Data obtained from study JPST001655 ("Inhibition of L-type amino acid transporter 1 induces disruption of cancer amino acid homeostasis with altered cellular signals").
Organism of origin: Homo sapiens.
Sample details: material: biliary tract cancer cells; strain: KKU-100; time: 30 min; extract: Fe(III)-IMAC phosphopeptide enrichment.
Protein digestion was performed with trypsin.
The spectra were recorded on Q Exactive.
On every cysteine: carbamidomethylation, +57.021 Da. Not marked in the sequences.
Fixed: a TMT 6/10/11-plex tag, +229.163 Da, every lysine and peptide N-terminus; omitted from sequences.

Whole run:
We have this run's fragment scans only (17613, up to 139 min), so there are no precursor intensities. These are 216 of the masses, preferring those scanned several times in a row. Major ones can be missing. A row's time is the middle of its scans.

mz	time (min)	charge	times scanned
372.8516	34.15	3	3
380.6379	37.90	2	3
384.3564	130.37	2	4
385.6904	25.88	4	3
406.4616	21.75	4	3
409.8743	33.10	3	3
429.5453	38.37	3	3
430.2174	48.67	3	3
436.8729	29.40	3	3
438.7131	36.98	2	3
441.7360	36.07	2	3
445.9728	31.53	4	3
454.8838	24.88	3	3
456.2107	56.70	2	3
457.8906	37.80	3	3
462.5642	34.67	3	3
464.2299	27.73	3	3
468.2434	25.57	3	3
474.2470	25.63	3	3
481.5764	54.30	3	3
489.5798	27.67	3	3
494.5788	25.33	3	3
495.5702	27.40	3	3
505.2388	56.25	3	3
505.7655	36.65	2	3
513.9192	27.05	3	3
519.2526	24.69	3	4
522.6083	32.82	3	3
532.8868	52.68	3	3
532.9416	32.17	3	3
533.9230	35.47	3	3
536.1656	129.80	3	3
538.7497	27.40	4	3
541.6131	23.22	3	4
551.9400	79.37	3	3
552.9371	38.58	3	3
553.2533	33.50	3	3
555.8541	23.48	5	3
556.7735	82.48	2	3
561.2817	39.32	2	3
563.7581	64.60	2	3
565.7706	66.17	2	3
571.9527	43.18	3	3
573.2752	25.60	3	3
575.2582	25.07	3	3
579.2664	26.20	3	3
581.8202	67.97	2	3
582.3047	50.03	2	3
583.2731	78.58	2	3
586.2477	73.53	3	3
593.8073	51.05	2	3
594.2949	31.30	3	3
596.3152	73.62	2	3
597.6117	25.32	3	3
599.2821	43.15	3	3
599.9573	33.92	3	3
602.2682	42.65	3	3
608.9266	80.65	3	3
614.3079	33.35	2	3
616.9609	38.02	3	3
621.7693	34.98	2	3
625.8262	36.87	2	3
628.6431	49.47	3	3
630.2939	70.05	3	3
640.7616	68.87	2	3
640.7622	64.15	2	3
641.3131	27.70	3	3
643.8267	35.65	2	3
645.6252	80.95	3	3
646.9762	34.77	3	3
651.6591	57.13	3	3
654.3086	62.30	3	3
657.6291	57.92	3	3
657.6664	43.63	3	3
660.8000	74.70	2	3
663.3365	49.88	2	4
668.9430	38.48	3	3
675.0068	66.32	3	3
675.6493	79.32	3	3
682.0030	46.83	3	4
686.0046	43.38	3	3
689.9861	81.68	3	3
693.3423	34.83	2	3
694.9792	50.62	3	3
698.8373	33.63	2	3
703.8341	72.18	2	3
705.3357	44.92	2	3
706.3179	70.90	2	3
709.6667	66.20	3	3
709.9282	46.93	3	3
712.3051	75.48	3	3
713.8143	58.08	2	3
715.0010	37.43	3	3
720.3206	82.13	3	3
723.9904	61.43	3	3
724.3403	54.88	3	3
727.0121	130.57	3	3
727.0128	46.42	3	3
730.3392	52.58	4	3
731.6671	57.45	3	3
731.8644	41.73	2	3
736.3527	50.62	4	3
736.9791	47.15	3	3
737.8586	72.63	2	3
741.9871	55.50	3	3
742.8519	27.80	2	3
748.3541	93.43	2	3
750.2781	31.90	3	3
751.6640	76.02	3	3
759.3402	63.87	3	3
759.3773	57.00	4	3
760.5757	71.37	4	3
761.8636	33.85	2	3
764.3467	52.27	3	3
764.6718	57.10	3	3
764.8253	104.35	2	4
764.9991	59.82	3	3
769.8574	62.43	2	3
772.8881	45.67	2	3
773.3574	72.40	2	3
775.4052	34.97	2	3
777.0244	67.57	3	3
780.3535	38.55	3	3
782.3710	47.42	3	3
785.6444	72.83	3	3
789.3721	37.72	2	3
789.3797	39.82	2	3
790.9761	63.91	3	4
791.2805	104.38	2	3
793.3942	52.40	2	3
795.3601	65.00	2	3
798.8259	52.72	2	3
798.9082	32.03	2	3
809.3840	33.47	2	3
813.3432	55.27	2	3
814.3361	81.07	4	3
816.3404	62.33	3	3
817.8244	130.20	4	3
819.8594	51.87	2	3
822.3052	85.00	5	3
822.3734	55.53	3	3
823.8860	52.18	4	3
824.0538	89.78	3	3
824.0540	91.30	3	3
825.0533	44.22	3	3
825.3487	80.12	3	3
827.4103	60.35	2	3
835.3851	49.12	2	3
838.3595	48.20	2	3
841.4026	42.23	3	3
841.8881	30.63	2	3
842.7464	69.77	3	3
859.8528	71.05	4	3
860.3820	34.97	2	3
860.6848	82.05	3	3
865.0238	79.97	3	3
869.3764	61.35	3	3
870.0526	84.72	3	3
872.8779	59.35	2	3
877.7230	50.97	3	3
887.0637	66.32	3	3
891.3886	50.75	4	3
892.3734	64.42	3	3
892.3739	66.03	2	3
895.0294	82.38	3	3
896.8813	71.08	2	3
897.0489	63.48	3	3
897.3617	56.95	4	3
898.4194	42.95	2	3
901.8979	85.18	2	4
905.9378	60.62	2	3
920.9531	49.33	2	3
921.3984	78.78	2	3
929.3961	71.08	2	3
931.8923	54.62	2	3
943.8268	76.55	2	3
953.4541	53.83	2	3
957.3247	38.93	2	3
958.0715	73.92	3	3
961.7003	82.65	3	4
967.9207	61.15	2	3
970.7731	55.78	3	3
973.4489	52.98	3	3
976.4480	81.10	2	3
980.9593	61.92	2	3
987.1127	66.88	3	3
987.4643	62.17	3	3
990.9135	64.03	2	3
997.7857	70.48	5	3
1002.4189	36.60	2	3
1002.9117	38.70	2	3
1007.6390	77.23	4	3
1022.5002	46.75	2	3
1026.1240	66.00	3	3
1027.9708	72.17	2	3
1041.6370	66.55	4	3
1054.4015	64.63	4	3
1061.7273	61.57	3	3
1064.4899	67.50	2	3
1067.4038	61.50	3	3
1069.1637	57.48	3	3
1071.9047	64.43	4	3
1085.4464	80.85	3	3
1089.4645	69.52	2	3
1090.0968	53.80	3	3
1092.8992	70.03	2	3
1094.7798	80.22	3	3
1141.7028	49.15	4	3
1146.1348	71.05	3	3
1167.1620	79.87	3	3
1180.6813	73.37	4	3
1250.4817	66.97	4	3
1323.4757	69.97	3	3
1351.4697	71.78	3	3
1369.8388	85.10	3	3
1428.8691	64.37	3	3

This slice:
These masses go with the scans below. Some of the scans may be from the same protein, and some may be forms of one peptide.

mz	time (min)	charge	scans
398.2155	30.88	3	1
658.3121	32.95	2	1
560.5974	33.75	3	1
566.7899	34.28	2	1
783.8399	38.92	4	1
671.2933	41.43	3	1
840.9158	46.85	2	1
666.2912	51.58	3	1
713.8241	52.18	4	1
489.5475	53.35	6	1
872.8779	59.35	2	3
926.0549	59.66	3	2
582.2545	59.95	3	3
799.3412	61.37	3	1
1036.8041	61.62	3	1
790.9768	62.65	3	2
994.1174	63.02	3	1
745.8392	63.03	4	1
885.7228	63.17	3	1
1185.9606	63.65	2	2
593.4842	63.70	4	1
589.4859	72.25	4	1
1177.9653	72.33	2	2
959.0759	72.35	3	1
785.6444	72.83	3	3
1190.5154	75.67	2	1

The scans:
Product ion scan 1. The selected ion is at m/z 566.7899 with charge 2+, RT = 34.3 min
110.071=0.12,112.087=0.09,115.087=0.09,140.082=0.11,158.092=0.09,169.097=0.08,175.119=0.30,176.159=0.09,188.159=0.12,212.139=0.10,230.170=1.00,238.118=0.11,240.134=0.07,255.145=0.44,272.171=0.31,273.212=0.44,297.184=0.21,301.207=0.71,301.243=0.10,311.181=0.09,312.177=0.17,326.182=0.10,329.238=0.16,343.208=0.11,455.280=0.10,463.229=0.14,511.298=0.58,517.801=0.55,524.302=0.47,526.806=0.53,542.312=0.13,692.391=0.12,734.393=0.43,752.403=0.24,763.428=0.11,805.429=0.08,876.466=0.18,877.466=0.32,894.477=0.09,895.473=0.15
Leading candidate: APGS(ph)PAAPR [0.99]
Protein: Neural proliferation differentiation and control protein 1 (NPDC1, Q9NQX5)
Peak annotations: 112.087 -> Imm-R-NH3, 158.092 -> y1-NH3, 169.097 -> internal PA, 175.119 -> y1, 230.170 -> tag ion, 240.134 -> internal PAA, 255.145 -> y2-NH3, 272.171 -> y2, 273.212 -> a1, 301.207 -> b1, 326.182 -> y3-NH3, 343.208 -> y3, 455.280 -> b3, 511.298 -> y5, 517.801 -> prec-H3PO4 2+, 524.302 -> b4-H3PO4, 692.391 -> b6-H3PO4, 734.393 -> y8-H3PO4, 763.428 -> b7-H3PO4

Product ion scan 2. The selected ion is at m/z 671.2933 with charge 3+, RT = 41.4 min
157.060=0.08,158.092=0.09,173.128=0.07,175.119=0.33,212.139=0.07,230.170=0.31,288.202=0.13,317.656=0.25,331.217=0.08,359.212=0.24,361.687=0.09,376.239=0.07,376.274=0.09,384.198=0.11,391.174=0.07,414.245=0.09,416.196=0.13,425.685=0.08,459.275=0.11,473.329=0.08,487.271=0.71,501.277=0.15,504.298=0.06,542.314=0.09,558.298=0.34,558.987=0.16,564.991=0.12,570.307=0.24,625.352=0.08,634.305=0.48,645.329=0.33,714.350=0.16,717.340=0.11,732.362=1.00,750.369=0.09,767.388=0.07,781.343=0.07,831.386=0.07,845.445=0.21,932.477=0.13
Leading candidate: EQM(ox)M(ox)NSSISSGSGS(ph)LR [0.90]; alternatively EQM(ox)M(ox)NSSISSGS(ph)GSLR [0.05]
The peaks do not settle the modification site.
Protein: Isoform 2 of Disks large homolog 1 (DLG1, Q12959-2) (or a close relative)
Peak annotations, assuming the first: 158.092 -> y1-NH3, 175.119 -> y1, 230.170 -> tag ion, 288.202 -> y2, 331.217 -> a1, 359.212 -> b1, 414.245 -> y4-H3PO4, 459.275 -> a2, 487.271 -> b2, 501.277 -> y5-H3PO4, 558.298 -> y6-H3PO4, 570.307 -> b3-CH4SO, 634.305 -> b3, 645.329 -> y7-H3PO4, 717.340 -> b4-CH4SO, 732.362 -> y8-H3PO4, 781.343 -> b4, 831.386 -> b5-CH4SO, 845.445 -> y9-H3PO4, 932.477 -> y10-H3PO4

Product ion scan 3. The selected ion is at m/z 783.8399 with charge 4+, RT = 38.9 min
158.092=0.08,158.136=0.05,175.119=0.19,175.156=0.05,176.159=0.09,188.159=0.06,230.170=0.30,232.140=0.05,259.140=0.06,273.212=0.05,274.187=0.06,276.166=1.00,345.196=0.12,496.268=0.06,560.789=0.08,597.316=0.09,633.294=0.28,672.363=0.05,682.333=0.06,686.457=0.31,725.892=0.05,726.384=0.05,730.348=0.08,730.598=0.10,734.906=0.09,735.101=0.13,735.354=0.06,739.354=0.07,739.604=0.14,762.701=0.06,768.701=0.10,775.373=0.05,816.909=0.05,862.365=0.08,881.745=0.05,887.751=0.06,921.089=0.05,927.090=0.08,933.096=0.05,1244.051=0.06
Leading candidate: DCKEEENKSS(ph)S(ph)EGGDAGNDTR [0.30]; alternatively DCKEEENKS(ph)S(ph)SEGGDAGNDTR [0.30]; alternatively DCKEEENKS(ph)SS(ph)EGGDAGNDTR [0.25]
The peaks do not settle the modification site.
Protein: Hepatoma-derived growth factor-related protein 3 (HDGFL3, Q9Y3E1)
Peak annotations, assuming the first: 158.092 -> y1-NH3, 175.119 -> y1, 230.170 -> tag ion, 259.140 -> y2-NH3, 276.166 -> y2, 345.196 -> b1, 496.268 -> b4 2+, 560.789 -> b5 2+, 633.294 -> y6, 682.333 -> b7 2+, 862.365 -> y9

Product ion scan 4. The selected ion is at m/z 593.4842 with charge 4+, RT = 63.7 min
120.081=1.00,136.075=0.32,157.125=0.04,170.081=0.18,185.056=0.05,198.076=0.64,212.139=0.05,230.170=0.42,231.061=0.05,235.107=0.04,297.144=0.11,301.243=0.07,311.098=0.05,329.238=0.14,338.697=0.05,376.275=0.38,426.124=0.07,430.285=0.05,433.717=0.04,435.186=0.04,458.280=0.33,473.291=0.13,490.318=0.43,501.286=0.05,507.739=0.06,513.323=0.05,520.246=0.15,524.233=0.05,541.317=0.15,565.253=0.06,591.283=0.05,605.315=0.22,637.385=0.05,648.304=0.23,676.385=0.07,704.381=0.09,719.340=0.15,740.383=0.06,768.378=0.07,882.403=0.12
Leading candidate: VEM(ox)YS(ph)GS(ph)DDDDDFNK [0.90]; alternatively VEM(ox)Y(ph)S(ph)GSDDDDDFNK [0.05]
The peaks do not settle the modification site.
Protein: Eukaryotic translation initiation factor 5B (EIF5B, O60841)
Peak annotations, assuming the first: 120.081 -> Imm-F, 136.075 -> Imm-Y, 230.170 -> tag ion, 231.061 -> internal DD, 301.243 -> a1, 329.238 -> b1, 376.275 -> y1, 430.285 -> a2, 458.280 -> b2, 473.291 -> y2-NH3, 490.318 -> y2, 541.317 -> b3-CH4SO, 605.315 -> b3, 637.385 -> y3, 704.381 -> b4-CH4SO, 740.383 -> a4, 768.378 -> b4

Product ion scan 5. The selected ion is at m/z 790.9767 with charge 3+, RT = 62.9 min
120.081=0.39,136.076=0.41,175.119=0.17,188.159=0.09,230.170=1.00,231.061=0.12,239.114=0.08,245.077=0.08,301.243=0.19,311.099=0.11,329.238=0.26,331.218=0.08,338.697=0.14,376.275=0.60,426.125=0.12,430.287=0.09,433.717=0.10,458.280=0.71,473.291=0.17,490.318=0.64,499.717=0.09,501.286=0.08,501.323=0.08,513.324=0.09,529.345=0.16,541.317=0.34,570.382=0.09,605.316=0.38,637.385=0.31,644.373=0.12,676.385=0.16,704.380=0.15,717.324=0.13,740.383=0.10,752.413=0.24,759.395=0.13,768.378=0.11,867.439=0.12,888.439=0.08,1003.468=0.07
Same neutral mass as scan 4, in a different charge state. Recurring here: scan 4's b1, b2, b3, b4, y1, y2 and y3.
Leading candidate: VEM(ox)YS(ph)GS(ph)DDDDDFNK [0.95]
Protein: Eukaryotic translation initiation factor 5B (EIF5B, O60841)
Peak annotations: 120.081 -> Imm-F, 136.076 -> Imm-Y, 230.170 -> tag ion, 231.061 -> internal DD, 301.243 -> a1, 329.238 -> b1, 376.275 -> y1, 430.287 -> a2, 458.280 -> b2, 473.291 -> y2-NH3, 490.318 -> y2, 541.317 -> b3-CH4SO, 605.316 -> b3, 637.385 -> y3, 704.380 -> b4-CH4SO, 740.383 -> a4, 752.413 -> y4, 768.378 -> b4, 867.439 -> y5

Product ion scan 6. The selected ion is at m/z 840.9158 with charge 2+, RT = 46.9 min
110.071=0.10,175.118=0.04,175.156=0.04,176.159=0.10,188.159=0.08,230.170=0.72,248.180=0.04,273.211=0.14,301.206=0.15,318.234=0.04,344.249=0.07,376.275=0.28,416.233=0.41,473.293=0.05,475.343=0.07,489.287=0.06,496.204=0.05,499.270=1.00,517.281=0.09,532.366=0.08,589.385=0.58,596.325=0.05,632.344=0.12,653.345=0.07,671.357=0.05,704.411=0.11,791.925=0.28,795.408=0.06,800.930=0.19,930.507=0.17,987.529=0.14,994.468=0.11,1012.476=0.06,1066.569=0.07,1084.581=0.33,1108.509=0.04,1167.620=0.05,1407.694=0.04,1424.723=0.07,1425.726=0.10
Leading candidate: ADT(ph)PGPEDGGVK [0.99]
Protein: Histone-lysine N-methyltransferase 2D (KMT2D, O14686)
Peak annotations: 230.170 -> tag ion, 273.211 -> a1, 301.206 -> b1, 376.275 -> y1, 416.233 -> b2, 475.343 -> y2, 496.204 -> internal PGPED, 499.270 -> b3-H3PO4, 532.366 -> y3, 589.385 -> y4, 596.325 -> b4-H3PO4, 653.345 -> b5-H3PO4, 704.411 -> y5, 791.925 -> prec-H3PO4 2+, 930.507 -> y7, 987.529 -> y8, 994.468 -> b8-H3PO4, 1066.569 -> y9-H2O, 1084.581 -> y9, 1108.509 -> b10-H3PO4, 1167.620 -> y10-H3PO4

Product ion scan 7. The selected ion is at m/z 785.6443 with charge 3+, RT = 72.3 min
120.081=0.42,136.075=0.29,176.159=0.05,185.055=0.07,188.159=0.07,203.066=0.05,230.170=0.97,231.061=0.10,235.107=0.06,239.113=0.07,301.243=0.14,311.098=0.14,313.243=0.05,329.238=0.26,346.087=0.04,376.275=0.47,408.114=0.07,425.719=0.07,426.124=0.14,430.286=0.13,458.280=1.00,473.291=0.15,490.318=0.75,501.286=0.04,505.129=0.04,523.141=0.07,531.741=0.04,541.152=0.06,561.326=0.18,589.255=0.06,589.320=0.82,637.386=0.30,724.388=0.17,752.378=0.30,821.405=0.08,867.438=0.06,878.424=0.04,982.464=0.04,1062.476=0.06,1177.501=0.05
Relative to scan 4, this peptide measures about 16.00 Da lighter. Shared peaks include that scan's b1, b2, y1, y2 and y3. Moved by the same mass: scan 4's b3 to 589.320, b4 to 752.378.
Leading candidate: VEMYS(ph)GS(ph)DDDDDFNK [0.99]
Protein: Eukaryotic translation initiation factor 5B (EIF5B, O60841)
Peak annotations: 120.081 -> Imm-F, 136.075 -> Imm-Y, 203.066 -> internal DD-CO, 230.170 -> tag ion, 231.061 -> internal DD, 301.243 -> a1, 329.238 -> b1, 346.087 -> internal DDD, 376.275 -> y1, 430.286 -> a2, 458.280 -> b2, 473.291 -> y2-NH3, 490.318 -> y2, 561.326 -> a3, 589.320 -> b3, 637.386 -> y3, 724.388 -> a4, 752.378 -> b4, 821.405 -> b5-H3PO4, 867.438 -> y5, 878.424 -> b6-H3PO4, 982.464 -> y6

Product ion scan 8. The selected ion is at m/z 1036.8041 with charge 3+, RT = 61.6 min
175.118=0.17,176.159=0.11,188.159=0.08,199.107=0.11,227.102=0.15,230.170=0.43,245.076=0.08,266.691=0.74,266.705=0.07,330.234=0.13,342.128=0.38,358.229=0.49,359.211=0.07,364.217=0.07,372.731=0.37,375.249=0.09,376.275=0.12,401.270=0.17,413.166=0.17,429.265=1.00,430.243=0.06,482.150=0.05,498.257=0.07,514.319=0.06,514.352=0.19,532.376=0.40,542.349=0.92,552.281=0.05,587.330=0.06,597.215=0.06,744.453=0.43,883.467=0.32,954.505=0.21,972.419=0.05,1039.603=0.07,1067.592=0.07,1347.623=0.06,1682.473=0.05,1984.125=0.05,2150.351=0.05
Leading candidate: QAIPEDAIPEES(ph)GDEDEDDPDKR [0.99]
Protein: Histone deacetylase 1 (HDAC1, Q13547)
Peak annotations: 175.118 -> y1, 199.107 -> internal PE-CO, 227.102 -> internal PE, 230.170 -> tag ion, 245.076 -> internal ED, 266.691 -> y2 2+, 330.234 -> a1, 342.128 -> internal PED, 358.229 -> b1, 364.217 -> y4-NH3 2+, 372.731 -> y4 2+, 401.270 -> a2, 413.166 -> internal PEDA, 429.265 -> b2, 430.243 -> y5 2+, 514.352 -> a3, 532.376 -> y2, 542.349 -> b3, 552.281 -> y7 2+, 744.453 -> y4, 883.467 -> b6, 954.505 -> b7, 972.419 -> y15-H3PO4 2+, 1039.603 -> a8, 1067.592 -> b8, 1347.623 -> y9

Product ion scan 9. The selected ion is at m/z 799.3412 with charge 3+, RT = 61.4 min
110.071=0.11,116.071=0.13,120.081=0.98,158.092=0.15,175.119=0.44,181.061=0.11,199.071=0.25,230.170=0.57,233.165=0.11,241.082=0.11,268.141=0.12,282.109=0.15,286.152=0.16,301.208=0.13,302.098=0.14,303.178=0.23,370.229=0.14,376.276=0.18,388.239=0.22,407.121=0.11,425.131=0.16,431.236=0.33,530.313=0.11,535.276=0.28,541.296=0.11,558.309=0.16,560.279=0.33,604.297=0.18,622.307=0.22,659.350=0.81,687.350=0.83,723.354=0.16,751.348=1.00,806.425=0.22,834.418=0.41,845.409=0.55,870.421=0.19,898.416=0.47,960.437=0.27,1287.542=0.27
Leading candidate: ASM(ox)SEFLES(ph)EDGEVEQQR [0.99]
Protein: Polycomb protein SUZ12 (SUZ12, Q15022)
Peak annotations: 120.081 -> Imm-F, 158.092 -> y1-NH3, 175.119 -> y1, 230.170 -> tag ion, 286.152 -> y2-NH3, 301.208 -> b1, 302.098 -> internal EDG, 303.178 -> y2, 370.229 -> b2-H2O, 388.239 -> b2, 431.236 -> y3, 535.276 -> b3, 558.309 -> b4-CH4SO, 560.279 -> y4, 604.297 -> b4-H2O, 622.307 -> b4, 659.350 -> y5, 687.350 -> b5-CH4SO, 723.354 -> a5, 751.348 -> b5, 834.418 -> b6-CH4SO, 845.409 -> y7, 870.421 -> a6, 898.416 -> b6, 960.437 -> y8, 1287.542 -> y11-H3PO4

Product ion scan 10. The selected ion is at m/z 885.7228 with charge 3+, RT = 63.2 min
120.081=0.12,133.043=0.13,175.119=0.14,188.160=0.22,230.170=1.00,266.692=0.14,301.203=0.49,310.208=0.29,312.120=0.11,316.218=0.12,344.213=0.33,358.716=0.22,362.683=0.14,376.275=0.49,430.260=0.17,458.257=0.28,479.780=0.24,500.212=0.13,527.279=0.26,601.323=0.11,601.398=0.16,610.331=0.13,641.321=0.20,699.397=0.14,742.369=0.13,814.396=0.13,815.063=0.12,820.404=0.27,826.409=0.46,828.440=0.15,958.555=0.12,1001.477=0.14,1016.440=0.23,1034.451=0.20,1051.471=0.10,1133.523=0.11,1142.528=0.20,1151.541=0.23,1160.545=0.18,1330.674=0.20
Leading candidate: NNS(ph)NTCNIENELEDS(ph)RK [0.90]; alternatively NNSNT(ph)CNIENELEDS(ph)RK [0.10]
The peaks do not settle the modification site.
Protein: ATPase family AAA domain-containing protein 2 (ATAD2, Q6PL18)
Peak annotations, assuming the first: 133.043 -> Imm-C(cam), 230.170 -> tag ion, 266.692 -> y2 2+, 301.203 -> y3-H3PO4 2+, 316.218 -> a1, 344.213 -> b1, 358.716 -> y4-H3PO4 2+, 376.275 -> y1, 430.260 -> a2, 458.257 -> b2, 479.780 -> y6-H3PO4 2+, 527.279 -> b3-H3PO4, 601.323 -> y8-H3PO4 2+, 601.398 -> y3-H3PO4, 641.321 -> b4-H3PO4, 742.369 -> b5-H3PO4, 814.396 -> y4, 958.555 -> y6-H3PO4, 1016.440 -> b7-H3PO4, 1330.674 -> y9-H3PO4

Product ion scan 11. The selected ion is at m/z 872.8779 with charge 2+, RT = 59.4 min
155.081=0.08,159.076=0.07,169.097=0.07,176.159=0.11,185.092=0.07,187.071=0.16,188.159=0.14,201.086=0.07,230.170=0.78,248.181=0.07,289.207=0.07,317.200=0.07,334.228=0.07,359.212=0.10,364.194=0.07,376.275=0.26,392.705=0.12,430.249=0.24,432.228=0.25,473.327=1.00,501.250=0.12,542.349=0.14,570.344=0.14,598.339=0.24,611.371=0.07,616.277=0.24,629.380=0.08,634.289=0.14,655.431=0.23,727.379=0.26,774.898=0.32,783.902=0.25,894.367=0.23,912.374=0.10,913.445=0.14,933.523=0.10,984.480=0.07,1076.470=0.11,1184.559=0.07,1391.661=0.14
Leading candidate: SDS(ph)DYDLS(ph)PK [0.99]
Protein: 3',5'-cyclic-AMP phosphodiesterase 4D (PDE4D, Q08499) (or a close relative)
Peak annotations: 230.170 -> tag ion, 289.207 -> a1, 317.200 -> b1, 376.275 -> y1, 432.228 -> b2, 473.327 -> y2, 501.250 -> b3-H3PO4, 542.349 -> y3-H3PO4, 616.277 -> b4-H3PO4, 655.431 -> y4-H3PO4, 894.367 -> b6-H3PO4, 933.523 -> y6-H3PO4

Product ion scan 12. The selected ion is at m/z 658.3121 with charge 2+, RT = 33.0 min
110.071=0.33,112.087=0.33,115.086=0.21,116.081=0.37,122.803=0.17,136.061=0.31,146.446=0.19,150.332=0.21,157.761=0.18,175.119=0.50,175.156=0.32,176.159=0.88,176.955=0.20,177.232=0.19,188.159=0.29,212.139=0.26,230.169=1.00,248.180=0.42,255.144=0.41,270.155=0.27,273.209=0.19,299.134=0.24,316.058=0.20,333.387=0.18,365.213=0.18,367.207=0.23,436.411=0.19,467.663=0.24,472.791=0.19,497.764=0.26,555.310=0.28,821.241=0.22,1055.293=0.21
Leading candidate: unidentified

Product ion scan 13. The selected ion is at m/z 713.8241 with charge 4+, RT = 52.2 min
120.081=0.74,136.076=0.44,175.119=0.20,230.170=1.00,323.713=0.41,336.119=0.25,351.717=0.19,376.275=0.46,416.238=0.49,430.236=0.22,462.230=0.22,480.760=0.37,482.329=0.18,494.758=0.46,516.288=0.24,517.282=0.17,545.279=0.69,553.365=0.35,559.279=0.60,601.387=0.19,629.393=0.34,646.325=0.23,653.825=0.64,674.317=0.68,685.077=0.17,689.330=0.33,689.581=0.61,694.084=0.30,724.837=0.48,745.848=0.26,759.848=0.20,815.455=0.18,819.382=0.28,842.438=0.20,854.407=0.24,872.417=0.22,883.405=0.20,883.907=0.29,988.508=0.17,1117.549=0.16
Leading candidate: RIACEEEFS(ph)DSEEEGEGGRK [0.90]
Protein: Histone deacetylase 1 (HDAC1, Q13547)
Peak annotations: 120.081 -> Imm-F, 230.170 -> tag ion, 323.713 -> y4 2+, 376.275 -> y1, 430.236 -> b5 2+, 482.329 -> b2-NH3, 494.758 -> b6 2+, 553.365 -> b3-NH3, 559.279 -> b7 2+, 629.393 -> y4-NH3, 653.825 -> y10 2+, 689.330 -> prec-H3PO4 4+, 689.581 -> prec-H3PO4 4+ 13C, 724.837 -> b10-H3PO4 2+, 745.848 -> y12-H3PO4 2+, 815.455 -> y6-NH3, 819.382 -> y13-H3PO4 2+, 842.438 -> b5-NH3, 883.907 -> y14-H3PO4 2+, 988.508 -> b6, 1117.549 -> b7

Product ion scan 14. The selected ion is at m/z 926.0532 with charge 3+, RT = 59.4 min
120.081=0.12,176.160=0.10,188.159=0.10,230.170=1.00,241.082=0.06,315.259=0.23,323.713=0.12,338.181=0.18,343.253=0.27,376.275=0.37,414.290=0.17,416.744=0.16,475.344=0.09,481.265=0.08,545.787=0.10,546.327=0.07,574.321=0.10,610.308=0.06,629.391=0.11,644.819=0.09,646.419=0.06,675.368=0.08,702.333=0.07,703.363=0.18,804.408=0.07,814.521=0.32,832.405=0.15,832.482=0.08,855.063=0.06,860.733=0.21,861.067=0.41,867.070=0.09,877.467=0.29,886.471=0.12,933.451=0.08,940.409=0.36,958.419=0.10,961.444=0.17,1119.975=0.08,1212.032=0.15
Leading candidate: IACEEEFS(ph)DS(ph)EEEGEGGRK [0.99]
Protein: Histone deacetylase 1 (HDAC1, Q13547)
Peak annotations: 120.081 -> Imm-F, 230.170 -> tag ion, 315.259 -> a1, 323.713 -> y4 2+, 343.253 -> b1, 376.275 -> y1, 414.290 -> b2, 416.744 -> y6 2+, 481.265 -> y7 2+, 545.787 -> y8 2+, 546.327 -> a3, 574.321 -> b3, 610.308 -> y9 2+, 629.391 -> y4-NH3, 644.819 -> y10-H3PO4 2+, 646.419 -> y4, 675.368 -> a4, 702.333 -> y11-H3PO4 2+, 703.363 -> b4, 804.408 -> a5, 832.405 -> b5, 832.482 -> y6, 933.451 -> a6, 961.444 -> b6

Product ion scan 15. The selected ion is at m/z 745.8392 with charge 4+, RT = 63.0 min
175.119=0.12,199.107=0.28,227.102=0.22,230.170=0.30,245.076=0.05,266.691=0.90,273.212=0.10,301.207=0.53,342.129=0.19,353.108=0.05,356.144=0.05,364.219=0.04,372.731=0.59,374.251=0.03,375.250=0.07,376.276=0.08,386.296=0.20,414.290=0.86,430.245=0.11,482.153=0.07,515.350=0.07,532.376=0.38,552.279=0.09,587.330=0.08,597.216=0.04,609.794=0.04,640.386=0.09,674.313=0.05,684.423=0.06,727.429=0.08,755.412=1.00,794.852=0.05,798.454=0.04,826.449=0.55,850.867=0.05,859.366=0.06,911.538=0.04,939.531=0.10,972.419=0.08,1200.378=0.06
Relative to scan 8, the neutral mass is about 128.06 Da lighter. Shared peaks include scan 8's y1, y2, y2 2+, y4 2+, y5 2+ and y7 2+. Shifted by that mass: scan 8's b2 to 301.207 (b1 here), b3 to 414.290 (b2 here), b6 to 755.412 (b5 here), b7 to 826.449 (b6 here), b8 to 939.531 (b7 here).
Leading candidate: AIPEDAIPEES(ph)GDEDEDDPDKR [0.99]
Protein: Histone deacetylase 1 (HDAC1, Q13547)
Peak annotations: 175.119 -> y1, 199.107 -> internal PE-CO, 227.102 -> internal PE, 230.170 -> tag ion, 245.076 -> internal ED, 266.691 -> y2 2+, 273.212 -> a1, 301.207 -> b1, 342.129 -> internal PED, 356.144 -> internal PEE, 364.219 -> y4-NH3 2+, 372.731 -> y4 2+, 386.296 -> a2, 414.290 -> b2, 430.245 -> y5 2+, 515.350 -> y2-NH3, 532.376 -> y2, 552.279 -> y7 2+, 609.794 -> y8 2+, 640.386 -> b4, 674.313 -> y9 2+, 727.429 -> y4-NH3, 755.412 -> b5, 794.852 -> y12-H3PO4 2+, 798.454 -> a6, 826.449 -> b6, 859.366 -> y13-H3PO4 2+, 911.538 -> a7, 939.531 -> b7, 972.419 -> y15-H3PO4 2+

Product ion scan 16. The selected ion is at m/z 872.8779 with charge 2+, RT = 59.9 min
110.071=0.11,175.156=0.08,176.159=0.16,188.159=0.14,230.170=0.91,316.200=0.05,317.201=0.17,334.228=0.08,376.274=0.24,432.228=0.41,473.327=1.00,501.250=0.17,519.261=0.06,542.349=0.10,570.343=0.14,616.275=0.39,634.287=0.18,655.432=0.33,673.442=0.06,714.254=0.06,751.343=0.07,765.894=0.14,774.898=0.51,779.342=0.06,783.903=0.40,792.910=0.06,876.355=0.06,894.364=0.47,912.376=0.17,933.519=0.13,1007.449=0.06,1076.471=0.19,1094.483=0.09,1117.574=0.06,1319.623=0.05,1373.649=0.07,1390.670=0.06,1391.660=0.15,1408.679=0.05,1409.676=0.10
The same precursor as scan 11. Recurring here: that scan's b1, b2, y1 and y2.
Leading candidate: SDS(ph)DYDLS(ph)PK [0.99]
Protein: 3',5'-cyclic-AMP phosphodiesterase 4D (PDE4D, Q08499) (or a close relative)
Peak annotations: 230.170 -> tag ion, 317.201 -> b1, 376.274 -> y1, 432.228 -> b2, 473.327 -> y2, 501.250 -> b3-H3PO4, 542.349 -> y3-H3PO4, 616.275 -> b4-H3PO4, 655.432 -> y4-H3PO4, 714.254 -> b4, 779.342 -> b5-H3PO4, 894.364 -> b6-H3PO4, 933.519 -> y6-H3PO4, 1007.449 -> b7-H3PO4

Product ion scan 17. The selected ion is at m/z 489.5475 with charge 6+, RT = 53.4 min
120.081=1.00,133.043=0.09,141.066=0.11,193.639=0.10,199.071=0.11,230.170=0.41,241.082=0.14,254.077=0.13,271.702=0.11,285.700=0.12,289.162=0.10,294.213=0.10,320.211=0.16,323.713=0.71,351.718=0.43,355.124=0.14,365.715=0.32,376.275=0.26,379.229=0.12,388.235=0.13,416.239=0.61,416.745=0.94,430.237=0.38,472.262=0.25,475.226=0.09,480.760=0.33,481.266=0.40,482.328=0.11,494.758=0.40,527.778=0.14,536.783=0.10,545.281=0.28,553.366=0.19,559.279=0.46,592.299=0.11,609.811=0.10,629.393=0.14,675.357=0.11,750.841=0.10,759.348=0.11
Against scan 13, this peptide measures about 79.97 Da heavier. Recurring here: that scan's b5 2+, b6 2+, b7 2+, y1 and y4 2+.
Leading candidate: RIACEEEFS(ph)DS(ph)EEEGEGGRK [0.99]
Protein: Histone deacetylase 1 (HDAC1, Q13547)
Peak annotations: 120.081 -> Imm-F, 133.043 -> Imm-C(cam), 193.639 -> b1 2+, 230.170 -> tag ion, 285.700 -> b3 2+, 323.713 -> y4 2+, 365.715 -> b4 2+, 376.275 -> y1, 379.229 -> y5-H2O 2+, 388.235 -> y5 2+, 416.745 -> y6 2+, 430.237 -> b5 2+, 472.262 -> y7-H2O 2+, 481.266 -> y7 2+, 482.328 -> b2-NH3, 494.758 -> b6 2+, 536.783 -> y8-H2O 2+, 553.366 -> b3-NH3, 559.279 -> b7 2+, 629.393 -> y4-NH3

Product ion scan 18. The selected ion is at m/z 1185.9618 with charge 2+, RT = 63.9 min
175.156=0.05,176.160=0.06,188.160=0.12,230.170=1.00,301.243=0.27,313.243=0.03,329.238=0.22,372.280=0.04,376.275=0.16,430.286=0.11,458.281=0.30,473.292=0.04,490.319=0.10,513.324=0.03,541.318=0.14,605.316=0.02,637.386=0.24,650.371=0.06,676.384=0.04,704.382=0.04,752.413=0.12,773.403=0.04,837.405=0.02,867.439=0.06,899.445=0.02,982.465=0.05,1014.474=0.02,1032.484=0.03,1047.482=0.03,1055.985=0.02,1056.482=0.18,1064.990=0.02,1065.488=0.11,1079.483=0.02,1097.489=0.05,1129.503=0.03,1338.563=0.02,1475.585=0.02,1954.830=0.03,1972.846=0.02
The same neutral mass as scan 5, in a different charge state. Shared peaks include that scan's b1, b2, b3, y1, y2, y3, y4 and y5.
Leading candidate: VEM(ox)YS(ph)GS(ph)DDDDDFNK [0.90]
Protein: Eukaryotic translation initiation factor 5B (EIF5B, O60841)
Peak annotations: 230.170 -> tag ion, 301.243 -> a1, 329.238 -> b1, 376.275 -> y1, 430.286 -> a2, 458.281 -> b2, 473.292 -> y2-NH3, 490.319 -> y2, 541.318 -> b3-CH4SO, 605.316 -> b3, 637.386 -> y3, 704.382 -> b4-CH4SO, 752.413 -> y4, 837.405 -> b5-H3PO4, 867.439 -> y5, 982.465 -> y6, 1079.483 -> y7-H2O, 1097.489 -> y7, 1338.563 -> y10-H3PO4

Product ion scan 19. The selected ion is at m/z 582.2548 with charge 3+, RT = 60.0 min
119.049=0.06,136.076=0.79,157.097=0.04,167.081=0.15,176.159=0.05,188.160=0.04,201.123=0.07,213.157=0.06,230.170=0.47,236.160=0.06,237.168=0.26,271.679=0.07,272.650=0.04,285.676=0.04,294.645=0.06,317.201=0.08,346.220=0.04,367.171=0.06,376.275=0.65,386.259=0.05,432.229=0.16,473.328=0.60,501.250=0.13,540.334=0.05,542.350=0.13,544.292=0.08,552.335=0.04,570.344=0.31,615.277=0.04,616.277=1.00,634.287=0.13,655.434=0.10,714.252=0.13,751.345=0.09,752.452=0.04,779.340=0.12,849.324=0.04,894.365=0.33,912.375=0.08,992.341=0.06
Same neutral mass as scan 11, in a different charge state. The peaks in common include scan 11's b1, b2, y1 and y2.
Leading candidate: SDS(ph)DYDLS(ph)PK [0.99]
Protein: 3',5'-cyclic-AMP phosphodiesterase 4D (PDE4D, Q08499) (or a close relative)
Peak annotations: 136.076 -> Imm-Y, 230.170 -> tag ion, 237.168 -> y2 2+, 271.679 -> y3-H3PO4 2+, 317.201 -> b1, 376.275 -> y1, 432.229 -> b2, 473.328 -> y2, 501.250 -> b3-H3PO4, 542.350 -> y3-H3PO4, 616.277 -> b4-H3PO4, 655.434 -> y4-H3PO4, 714.252 -> b4, 779.340 -> b5-H3PO4, 894.365 -> b6-H3PO4, 992.341 -> b6

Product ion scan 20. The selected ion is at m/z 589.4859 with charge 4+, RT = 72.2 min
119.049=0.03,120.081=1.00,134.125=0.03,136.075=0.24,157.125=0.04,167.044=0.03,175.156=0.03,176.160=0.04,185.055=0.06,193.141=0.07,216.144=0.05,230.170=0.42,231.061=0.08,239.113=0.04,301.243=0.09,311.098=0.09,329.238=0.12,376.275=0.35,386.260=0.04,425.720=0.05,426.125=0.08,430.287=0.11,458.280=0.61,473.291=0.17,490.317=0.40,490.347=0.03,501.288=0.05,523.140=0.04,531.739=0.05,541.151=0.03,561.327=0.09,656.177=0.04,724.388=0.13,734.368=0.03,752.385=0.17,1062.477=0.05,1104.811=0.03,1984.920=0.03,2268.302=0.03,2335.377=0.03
Same neutral mass as scan 7, at another charge and at about the same time. Shared peaks include scan 7's b1, b2, b4, y1 and y2.
Leading candidate: VEMYS(ph)GS(ph)DDDDDFNK [0.85]
Protein: Eukaryotic translation initiation factor 5B (EIF5B, O60841)
Peak annotations: 120.081 -> Imm-F, 136.075 -> Imm-Y, 230.170 -> tag ion, 231.061 -> internal DD, 301.243 -> a1, 329.238 -> b1, 376.275 -> y1, 430.287 -> a2, 458.280 -> b2, 473.291 -> y2-NH3, 490.317 -> y2, 561.327 -> a3, 724.388 -> a4, 734.368 -> b4-H2O, 752.385 -> b4

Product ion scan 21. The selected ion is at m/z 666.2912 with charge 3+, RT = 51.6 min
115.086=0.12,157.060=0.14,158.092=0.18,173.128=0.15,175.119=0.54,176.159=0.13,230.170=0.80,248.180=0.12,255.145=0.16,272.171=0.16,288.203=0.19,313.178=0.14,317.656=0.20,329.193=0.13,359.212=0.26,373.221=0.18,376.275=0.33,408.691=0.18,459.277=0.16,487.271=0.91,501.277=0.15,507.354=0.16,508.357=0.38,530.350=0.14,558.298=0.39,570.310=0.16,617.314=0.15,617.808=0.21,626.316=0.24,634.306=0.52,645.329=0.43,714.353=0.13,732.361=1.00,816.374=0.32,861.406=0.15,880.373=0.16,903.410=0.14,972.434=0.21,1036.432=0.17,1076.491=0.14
Leading candidate: EQM(ox)MNSSISSGSGS(ph)LR as its M+1 isotope [0.35]; alternatively EQM(ox)MNSSISSGS(ph)GSLR as its M+1 isotope [0.15]
The peaks do not settle the modification site.
Protein: Isoform 2 of Disks large homolog 1 (DLG1, Q12959-2) (or a close relative), if the peptide is right
Peak annotations, assuming the first: 158.092 -> y1-NH3, 175.119 -> y1, 230.170 -> tag ion, 288.203 -> y2, 359.212 -> b1, 459.277 -> a2, 487.271 -> b2, 501.277 -> y5-H3PO4, 558.298 -> y6-H3PO4, 570.310 -> b3-CH4SO, 634.306 -> b3, 645.329 -> y7-H3PO4, 732.361 -> y8-H3PO4, 1036.432 -> b7-NH3

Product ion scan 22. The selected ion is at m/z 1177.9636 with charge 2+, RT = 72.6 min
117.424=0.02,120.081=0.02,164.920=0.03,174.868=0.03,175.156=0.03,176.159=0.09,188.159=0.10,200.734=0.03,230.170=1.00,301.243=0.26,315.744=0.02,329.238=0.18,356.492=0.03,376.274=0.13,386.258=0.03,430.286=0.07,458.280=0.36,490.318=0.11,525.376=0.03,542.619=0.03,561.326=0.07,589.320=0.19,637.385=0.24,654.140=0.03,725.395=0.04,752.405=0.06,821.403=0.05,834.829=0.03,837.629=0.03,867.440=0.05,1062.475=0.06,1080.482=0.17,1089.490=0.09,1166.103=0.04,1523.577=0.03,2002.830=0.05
Same neutral mass as scan 7, in a different charge state and at about the same time. Shared peaks include that scan's b1, b2, b3, y1, y2, y3 and y5.
Leading candidate: VEMYS(ph)GS(ph)DDDDDFNK [0.90]
Protein: Eukaryotic translation initiation factor 5B (EIF5B, O60841)
Peak annotations: 120.081 -> Imm-F, 230.170 -> tag ion, 301.243 -> a1, 329.238 -> b1, 376.274 -> y1, 430.286 -> a2, 458.280 -> b2, 490.318 -> y2, 561.326 -> a3, 589.320 -> b3, 637.385 -> y3, 752.405 -> y4, 821.403 -> b5-H3PO4, 867.440 -> y5

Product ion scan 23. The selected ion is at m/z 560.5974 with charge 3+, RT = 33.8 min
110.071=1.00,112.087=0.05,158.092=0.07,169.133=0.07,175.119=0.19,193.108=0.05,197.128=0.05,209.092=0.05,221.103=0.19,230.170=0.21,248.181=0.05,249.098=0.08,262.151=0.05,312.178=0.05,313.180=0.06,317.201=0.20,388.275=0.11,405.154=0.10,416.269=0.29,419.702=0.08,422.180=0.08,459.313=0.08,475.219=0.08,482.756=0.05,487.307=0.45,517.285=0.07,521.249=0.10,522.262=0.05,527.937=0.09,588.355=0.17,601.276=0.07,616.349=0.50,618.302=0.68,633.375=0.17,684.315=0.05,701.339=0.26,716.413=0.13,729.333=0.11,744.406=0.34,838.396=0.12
Leading candidate: SVAEQHT(ph)PVCSR [0.99]
Protein: Histone-lysine N-methyltransferase 2D (KMT2D, O14686)
Peak annotations: 110.071 -> Imm-H, 112.087 -> Imm-R-NH3, 158.092 -> y1-NH3, 169.133 -> internal PV-CO, 175.119 -> y1, 197.128 -> internal PV, 230.170 -> tag ion, 262.151 -> y2, 317.201 -> b1, 388.275 -> a2, 405.154 -> y3-NH3, 416.269 -> b2, 419.702 -> y7-H3PO4 2+, 422.180 -> y3, 459.313 -> a3, 482.756 -> b7-H3PO4 2+, 487.307 -> b3, 521.249 -> y4, 527.937 -> prec-H3PO4 3+, 588.355 -> a4, 601.276 -> y5-NH3, 616.349 -> b4, 618.302 -> y5, 701.339 -> y6-H3PO4, 716.413 -> a5, 744.406 -> b5, 838.396 -> y7-H3PO4

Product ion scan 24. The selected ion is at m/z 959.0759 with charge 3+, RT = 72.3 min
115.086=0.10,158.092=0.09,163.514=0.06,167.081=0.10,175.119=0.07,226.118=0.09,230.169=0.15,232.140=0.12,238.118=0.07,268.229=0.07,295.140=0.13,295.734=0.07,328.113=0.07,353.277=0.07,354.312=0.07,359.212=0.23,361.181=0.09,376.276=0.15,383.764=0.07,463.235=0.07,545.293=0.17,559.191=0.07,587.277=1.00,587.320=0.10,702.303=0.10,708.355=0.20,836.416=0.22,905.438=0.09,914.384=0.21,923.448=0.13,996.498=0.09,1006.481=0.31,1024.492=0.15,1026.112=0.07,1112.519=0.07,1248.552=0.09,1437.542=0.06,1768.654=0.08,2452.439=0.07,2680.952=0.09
Leading candidate: EWYQSTIPQS(ph)PS(ph)PAPDDPEEGR [0.98]
Protein: 3',5'-cyclic-AMP phosphodiesterase 4D (PDE4D, Q08499)
Peak annotations: 158.092 -> y1-NH3, 175.119 -> y1, 226.118 -> internal PQ, 230.169 -> tag ion, 232.140 -> y2, 328.113 -> internal PDD, 359.212 -> b1, 361.181 -> y3, 545.293 -> b2, 587.277 -> y5, 702.303 -> y6, 708.355 -> b3, 836.416 -> b4, 905.438 -> b5-H2O, 914.384 -> y8, 923.448 -> b5, 996.498 -> a6, 1006.481 -> b6-H2O, 1024.492 -> b6, 1248.552 -> y12-H3PO4

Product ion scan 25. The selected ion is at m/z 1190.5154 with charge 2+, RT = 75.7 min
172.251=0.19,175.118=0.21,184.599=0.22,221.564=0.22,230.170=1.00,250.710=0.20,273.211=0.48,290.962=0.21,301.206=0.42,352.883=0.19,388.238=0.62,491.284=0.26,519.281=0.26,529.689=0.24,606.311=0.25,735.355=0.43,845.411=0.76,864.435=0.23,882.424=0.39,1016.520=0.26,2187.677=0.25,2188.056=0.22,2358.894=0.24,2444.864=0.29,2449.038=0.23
Relative to scan 9, this peptide measures about 15.99 Da lighter. Recurring here: that scan's b1, b2, y1 and y7. Shifted by that mass: that scan's b3 to 519.281, b4 to 606.311, b5 to 735.355, b6 to 882.424.
Leading candidate: ASMSEFLES(ph)EDGEVEQQR [0.90]
Protein: Polycomb protein SUZ12 (SUZ12, Q15022)
Peak annotations: 175.118 -> y1, 230.170 -> tag ion, 273.211 -> a1, 301.206 -> b1, 388.238 -> b2, 491.284 -> a3, 519.281 -> b3, 606.311 -> b4, 735.355 -> b5, 845.411 -> y7, 882.424 -> b6

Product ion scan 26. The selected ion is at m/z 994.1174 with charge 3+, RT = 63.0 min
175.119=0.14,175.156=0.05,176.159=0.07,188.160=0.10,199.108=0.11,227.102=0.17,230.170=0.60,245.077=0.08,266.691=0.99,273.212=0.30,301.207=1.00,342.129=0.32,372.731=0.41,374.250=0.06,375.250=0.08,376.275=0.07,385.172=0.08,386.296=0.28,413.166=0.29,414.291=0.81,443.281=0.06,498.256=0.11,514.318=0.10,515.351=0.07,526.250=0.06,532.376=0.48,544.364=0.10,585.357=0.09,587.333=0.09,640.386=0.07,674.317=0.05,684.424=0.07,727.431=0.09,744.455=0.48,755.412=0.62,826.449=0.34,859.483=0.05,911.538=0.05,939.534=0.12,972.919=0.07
Same neutral mass as scan 15, at another charge and at about the same time. Shared peaks include scan 15's b5, b6, b7, y1, y2, y2 2+, y4 2+ and y9 2+.
Leading candidate: AIPEDAIPEES(ph)GDEDEDDPDKR [0.99]
Protein: Histone deacetylase 1 (HDAC1, Q13547)
Peak annotations: 175.119 -> y1, 199.108 -> internal PE-CO, 227.102 -> internal PE, 230.170 -> tag ion, 245.077 -> internal ED, 266.691 -> y2 2+, 273.212 -> a1, 301.207 -> b1, 342.129 -> internal PED, 372.731 -> y4 2+, 386.296 -> a2, 413.166 -> internal PEDA, 414.291 -> b2, 515.351 -> y2-NH3, 526.250 -> internal PEDAI, 532.376 -> y2, 640.386 -> b4, 674.317 -> y9 2+, 727.431 -> y4-NH3, 744.455 -> y4, 755.412 -> b5, 826.449 -> b6, 859.483 -> y5, 911.538 -> a7, 939.534 -> b7

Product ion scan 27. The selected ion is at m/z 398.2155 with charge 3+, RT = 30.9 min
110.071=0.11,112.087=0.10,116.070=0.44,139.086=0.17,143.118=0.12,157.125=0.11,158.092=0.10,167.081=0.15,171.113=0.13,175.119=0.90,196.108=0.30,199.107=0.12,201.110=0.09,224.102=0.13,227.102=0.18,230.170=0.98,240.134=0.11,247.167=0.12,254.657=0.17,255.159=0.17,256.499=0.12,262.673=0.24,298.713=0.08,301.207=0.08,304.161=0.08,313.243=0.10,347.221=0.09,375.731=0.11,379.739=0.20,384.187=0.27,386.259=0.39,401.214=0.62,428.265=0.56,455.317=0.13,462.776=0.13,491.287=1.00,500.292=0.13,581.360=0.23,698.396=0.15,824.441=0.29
Leading candidate: no confident match

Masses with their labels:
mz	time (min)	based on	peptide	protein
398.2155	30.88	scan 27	unassigned	-
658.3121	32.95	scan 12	unassigned	-
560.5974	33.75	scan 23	SVAEQHT(ph)PVCSR	KMT2D
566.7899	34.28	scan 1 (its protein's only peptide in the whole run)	APGS(ph)PAAPR	NPDC1 (rests on one peptide)
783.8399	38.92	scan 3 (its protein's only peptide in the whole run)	DCKEEENKSS(ph)S(ph)EGGDAGNDTR (site uncertain)	HDGFL3 (rests on one peptide)
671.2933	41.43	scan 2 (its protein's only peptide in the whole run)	EQM(ox)M(ox)NSSISSGSGS(ph)LR (site uncertain)	DLG1 (or a close relative) (rests on one peptide)
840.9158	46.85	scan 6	ADT(ph)PGPEDGGVK	KMT2D
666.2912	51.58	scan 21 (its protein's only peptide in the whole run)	EQM(ox)MNSSISSGSGS(ph)LR as its M+1 isotope (only a guess)	DLG1 (or a close relative), if the peptide is right (rests on one peptide)
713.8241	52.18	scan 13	RIACEEEFS(ph)DSEEEGEGGRK	HDAC1
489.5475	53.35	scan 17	RIACEEEFS(ph)DS(ph)EEEGEGGRK	HDAC1
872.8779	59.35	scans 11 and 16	SDS(ph)DYDLS(ph)PK	PDE4D (or a close relative)
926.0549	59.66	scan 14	IACEEEFS(ph)DS(ph)EEEGEGGRK	HDAC1
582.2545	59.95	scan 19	SDS(ph)DYDLS(ph)PK	PDE4D (or a close relative)
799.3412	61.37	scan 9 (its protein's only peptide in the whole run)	ASM(ox)SEFLES(ph)EDGEVEQQR	SUZ12 (rests on one peptide)
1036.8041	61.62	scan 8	QAIPEDAIPEES(ph)GDEDEDDPDKR	HDAC1
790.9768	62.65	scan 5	VEM(ox)YS(ph)GS(ph)DDDDDFNK	EIF5B
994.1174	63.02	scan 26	AIPEDAIPEES(ph)GDEDEDDPDKR	HDAC1
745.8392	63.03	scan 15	AIPEDAIPEES(ph)GDEDEDDPDKR	HDAC1
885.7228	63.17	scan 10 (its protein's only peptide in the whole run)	NNS(ph)NTCNIENELEDS(ph)RK (site uncertain)	ATAD2 (rests on one peptide)
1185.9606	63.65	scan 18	VEM(ox)YS(ph)GS(ph)DDDDDFNK	EIF5B
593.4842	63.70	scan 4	VEM(ox)YS(ph)GS(ph)DDDDDFNK (site uncertain)	EIF5B
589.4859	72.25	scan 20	VEMYS(ph)GS(ph)DDDDDFNK	EIF5B
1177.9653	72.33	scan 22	VEMYS(ph)GS(ph)DDDDDFNK	EIF5B
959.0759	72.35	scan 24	EWYQSTIPQS(ph)PS(ph)PAPDDPEEGR	PDE4D
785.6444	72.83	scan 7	VEMYS(ph)GS(ph)DDDDDFNK	EIF5B
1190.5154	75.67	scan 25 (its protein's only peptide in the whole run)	ASMSEFLES(ph)EDGEVEQQR	SUZ12 (rests on one peptide)

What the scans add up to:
- Scans 6 and 23: 2 peptides of Histone-lysine N-methyltransferase 2D (KMT2D, O14686). These scans cover residues 360-371 and 1841-1852 of its 5537 residues.
- Scans 8, 13, 14, 15, 17 and 26: 4 peptides of Histone deacetylase 1 (HDAC1, Q13547). These scans cover residues 382-404 and 413-432 of its 482 residues.
- Scans 11, 16, 19 and 24: 2 peptides of 3',5'-cyclic-AMP phosphodiesterase 4D (PDE4D, Q08499). These scans cover residues 195-204 and 706-727 of its 809 residues. 1 of the peptides could also come from a close relative.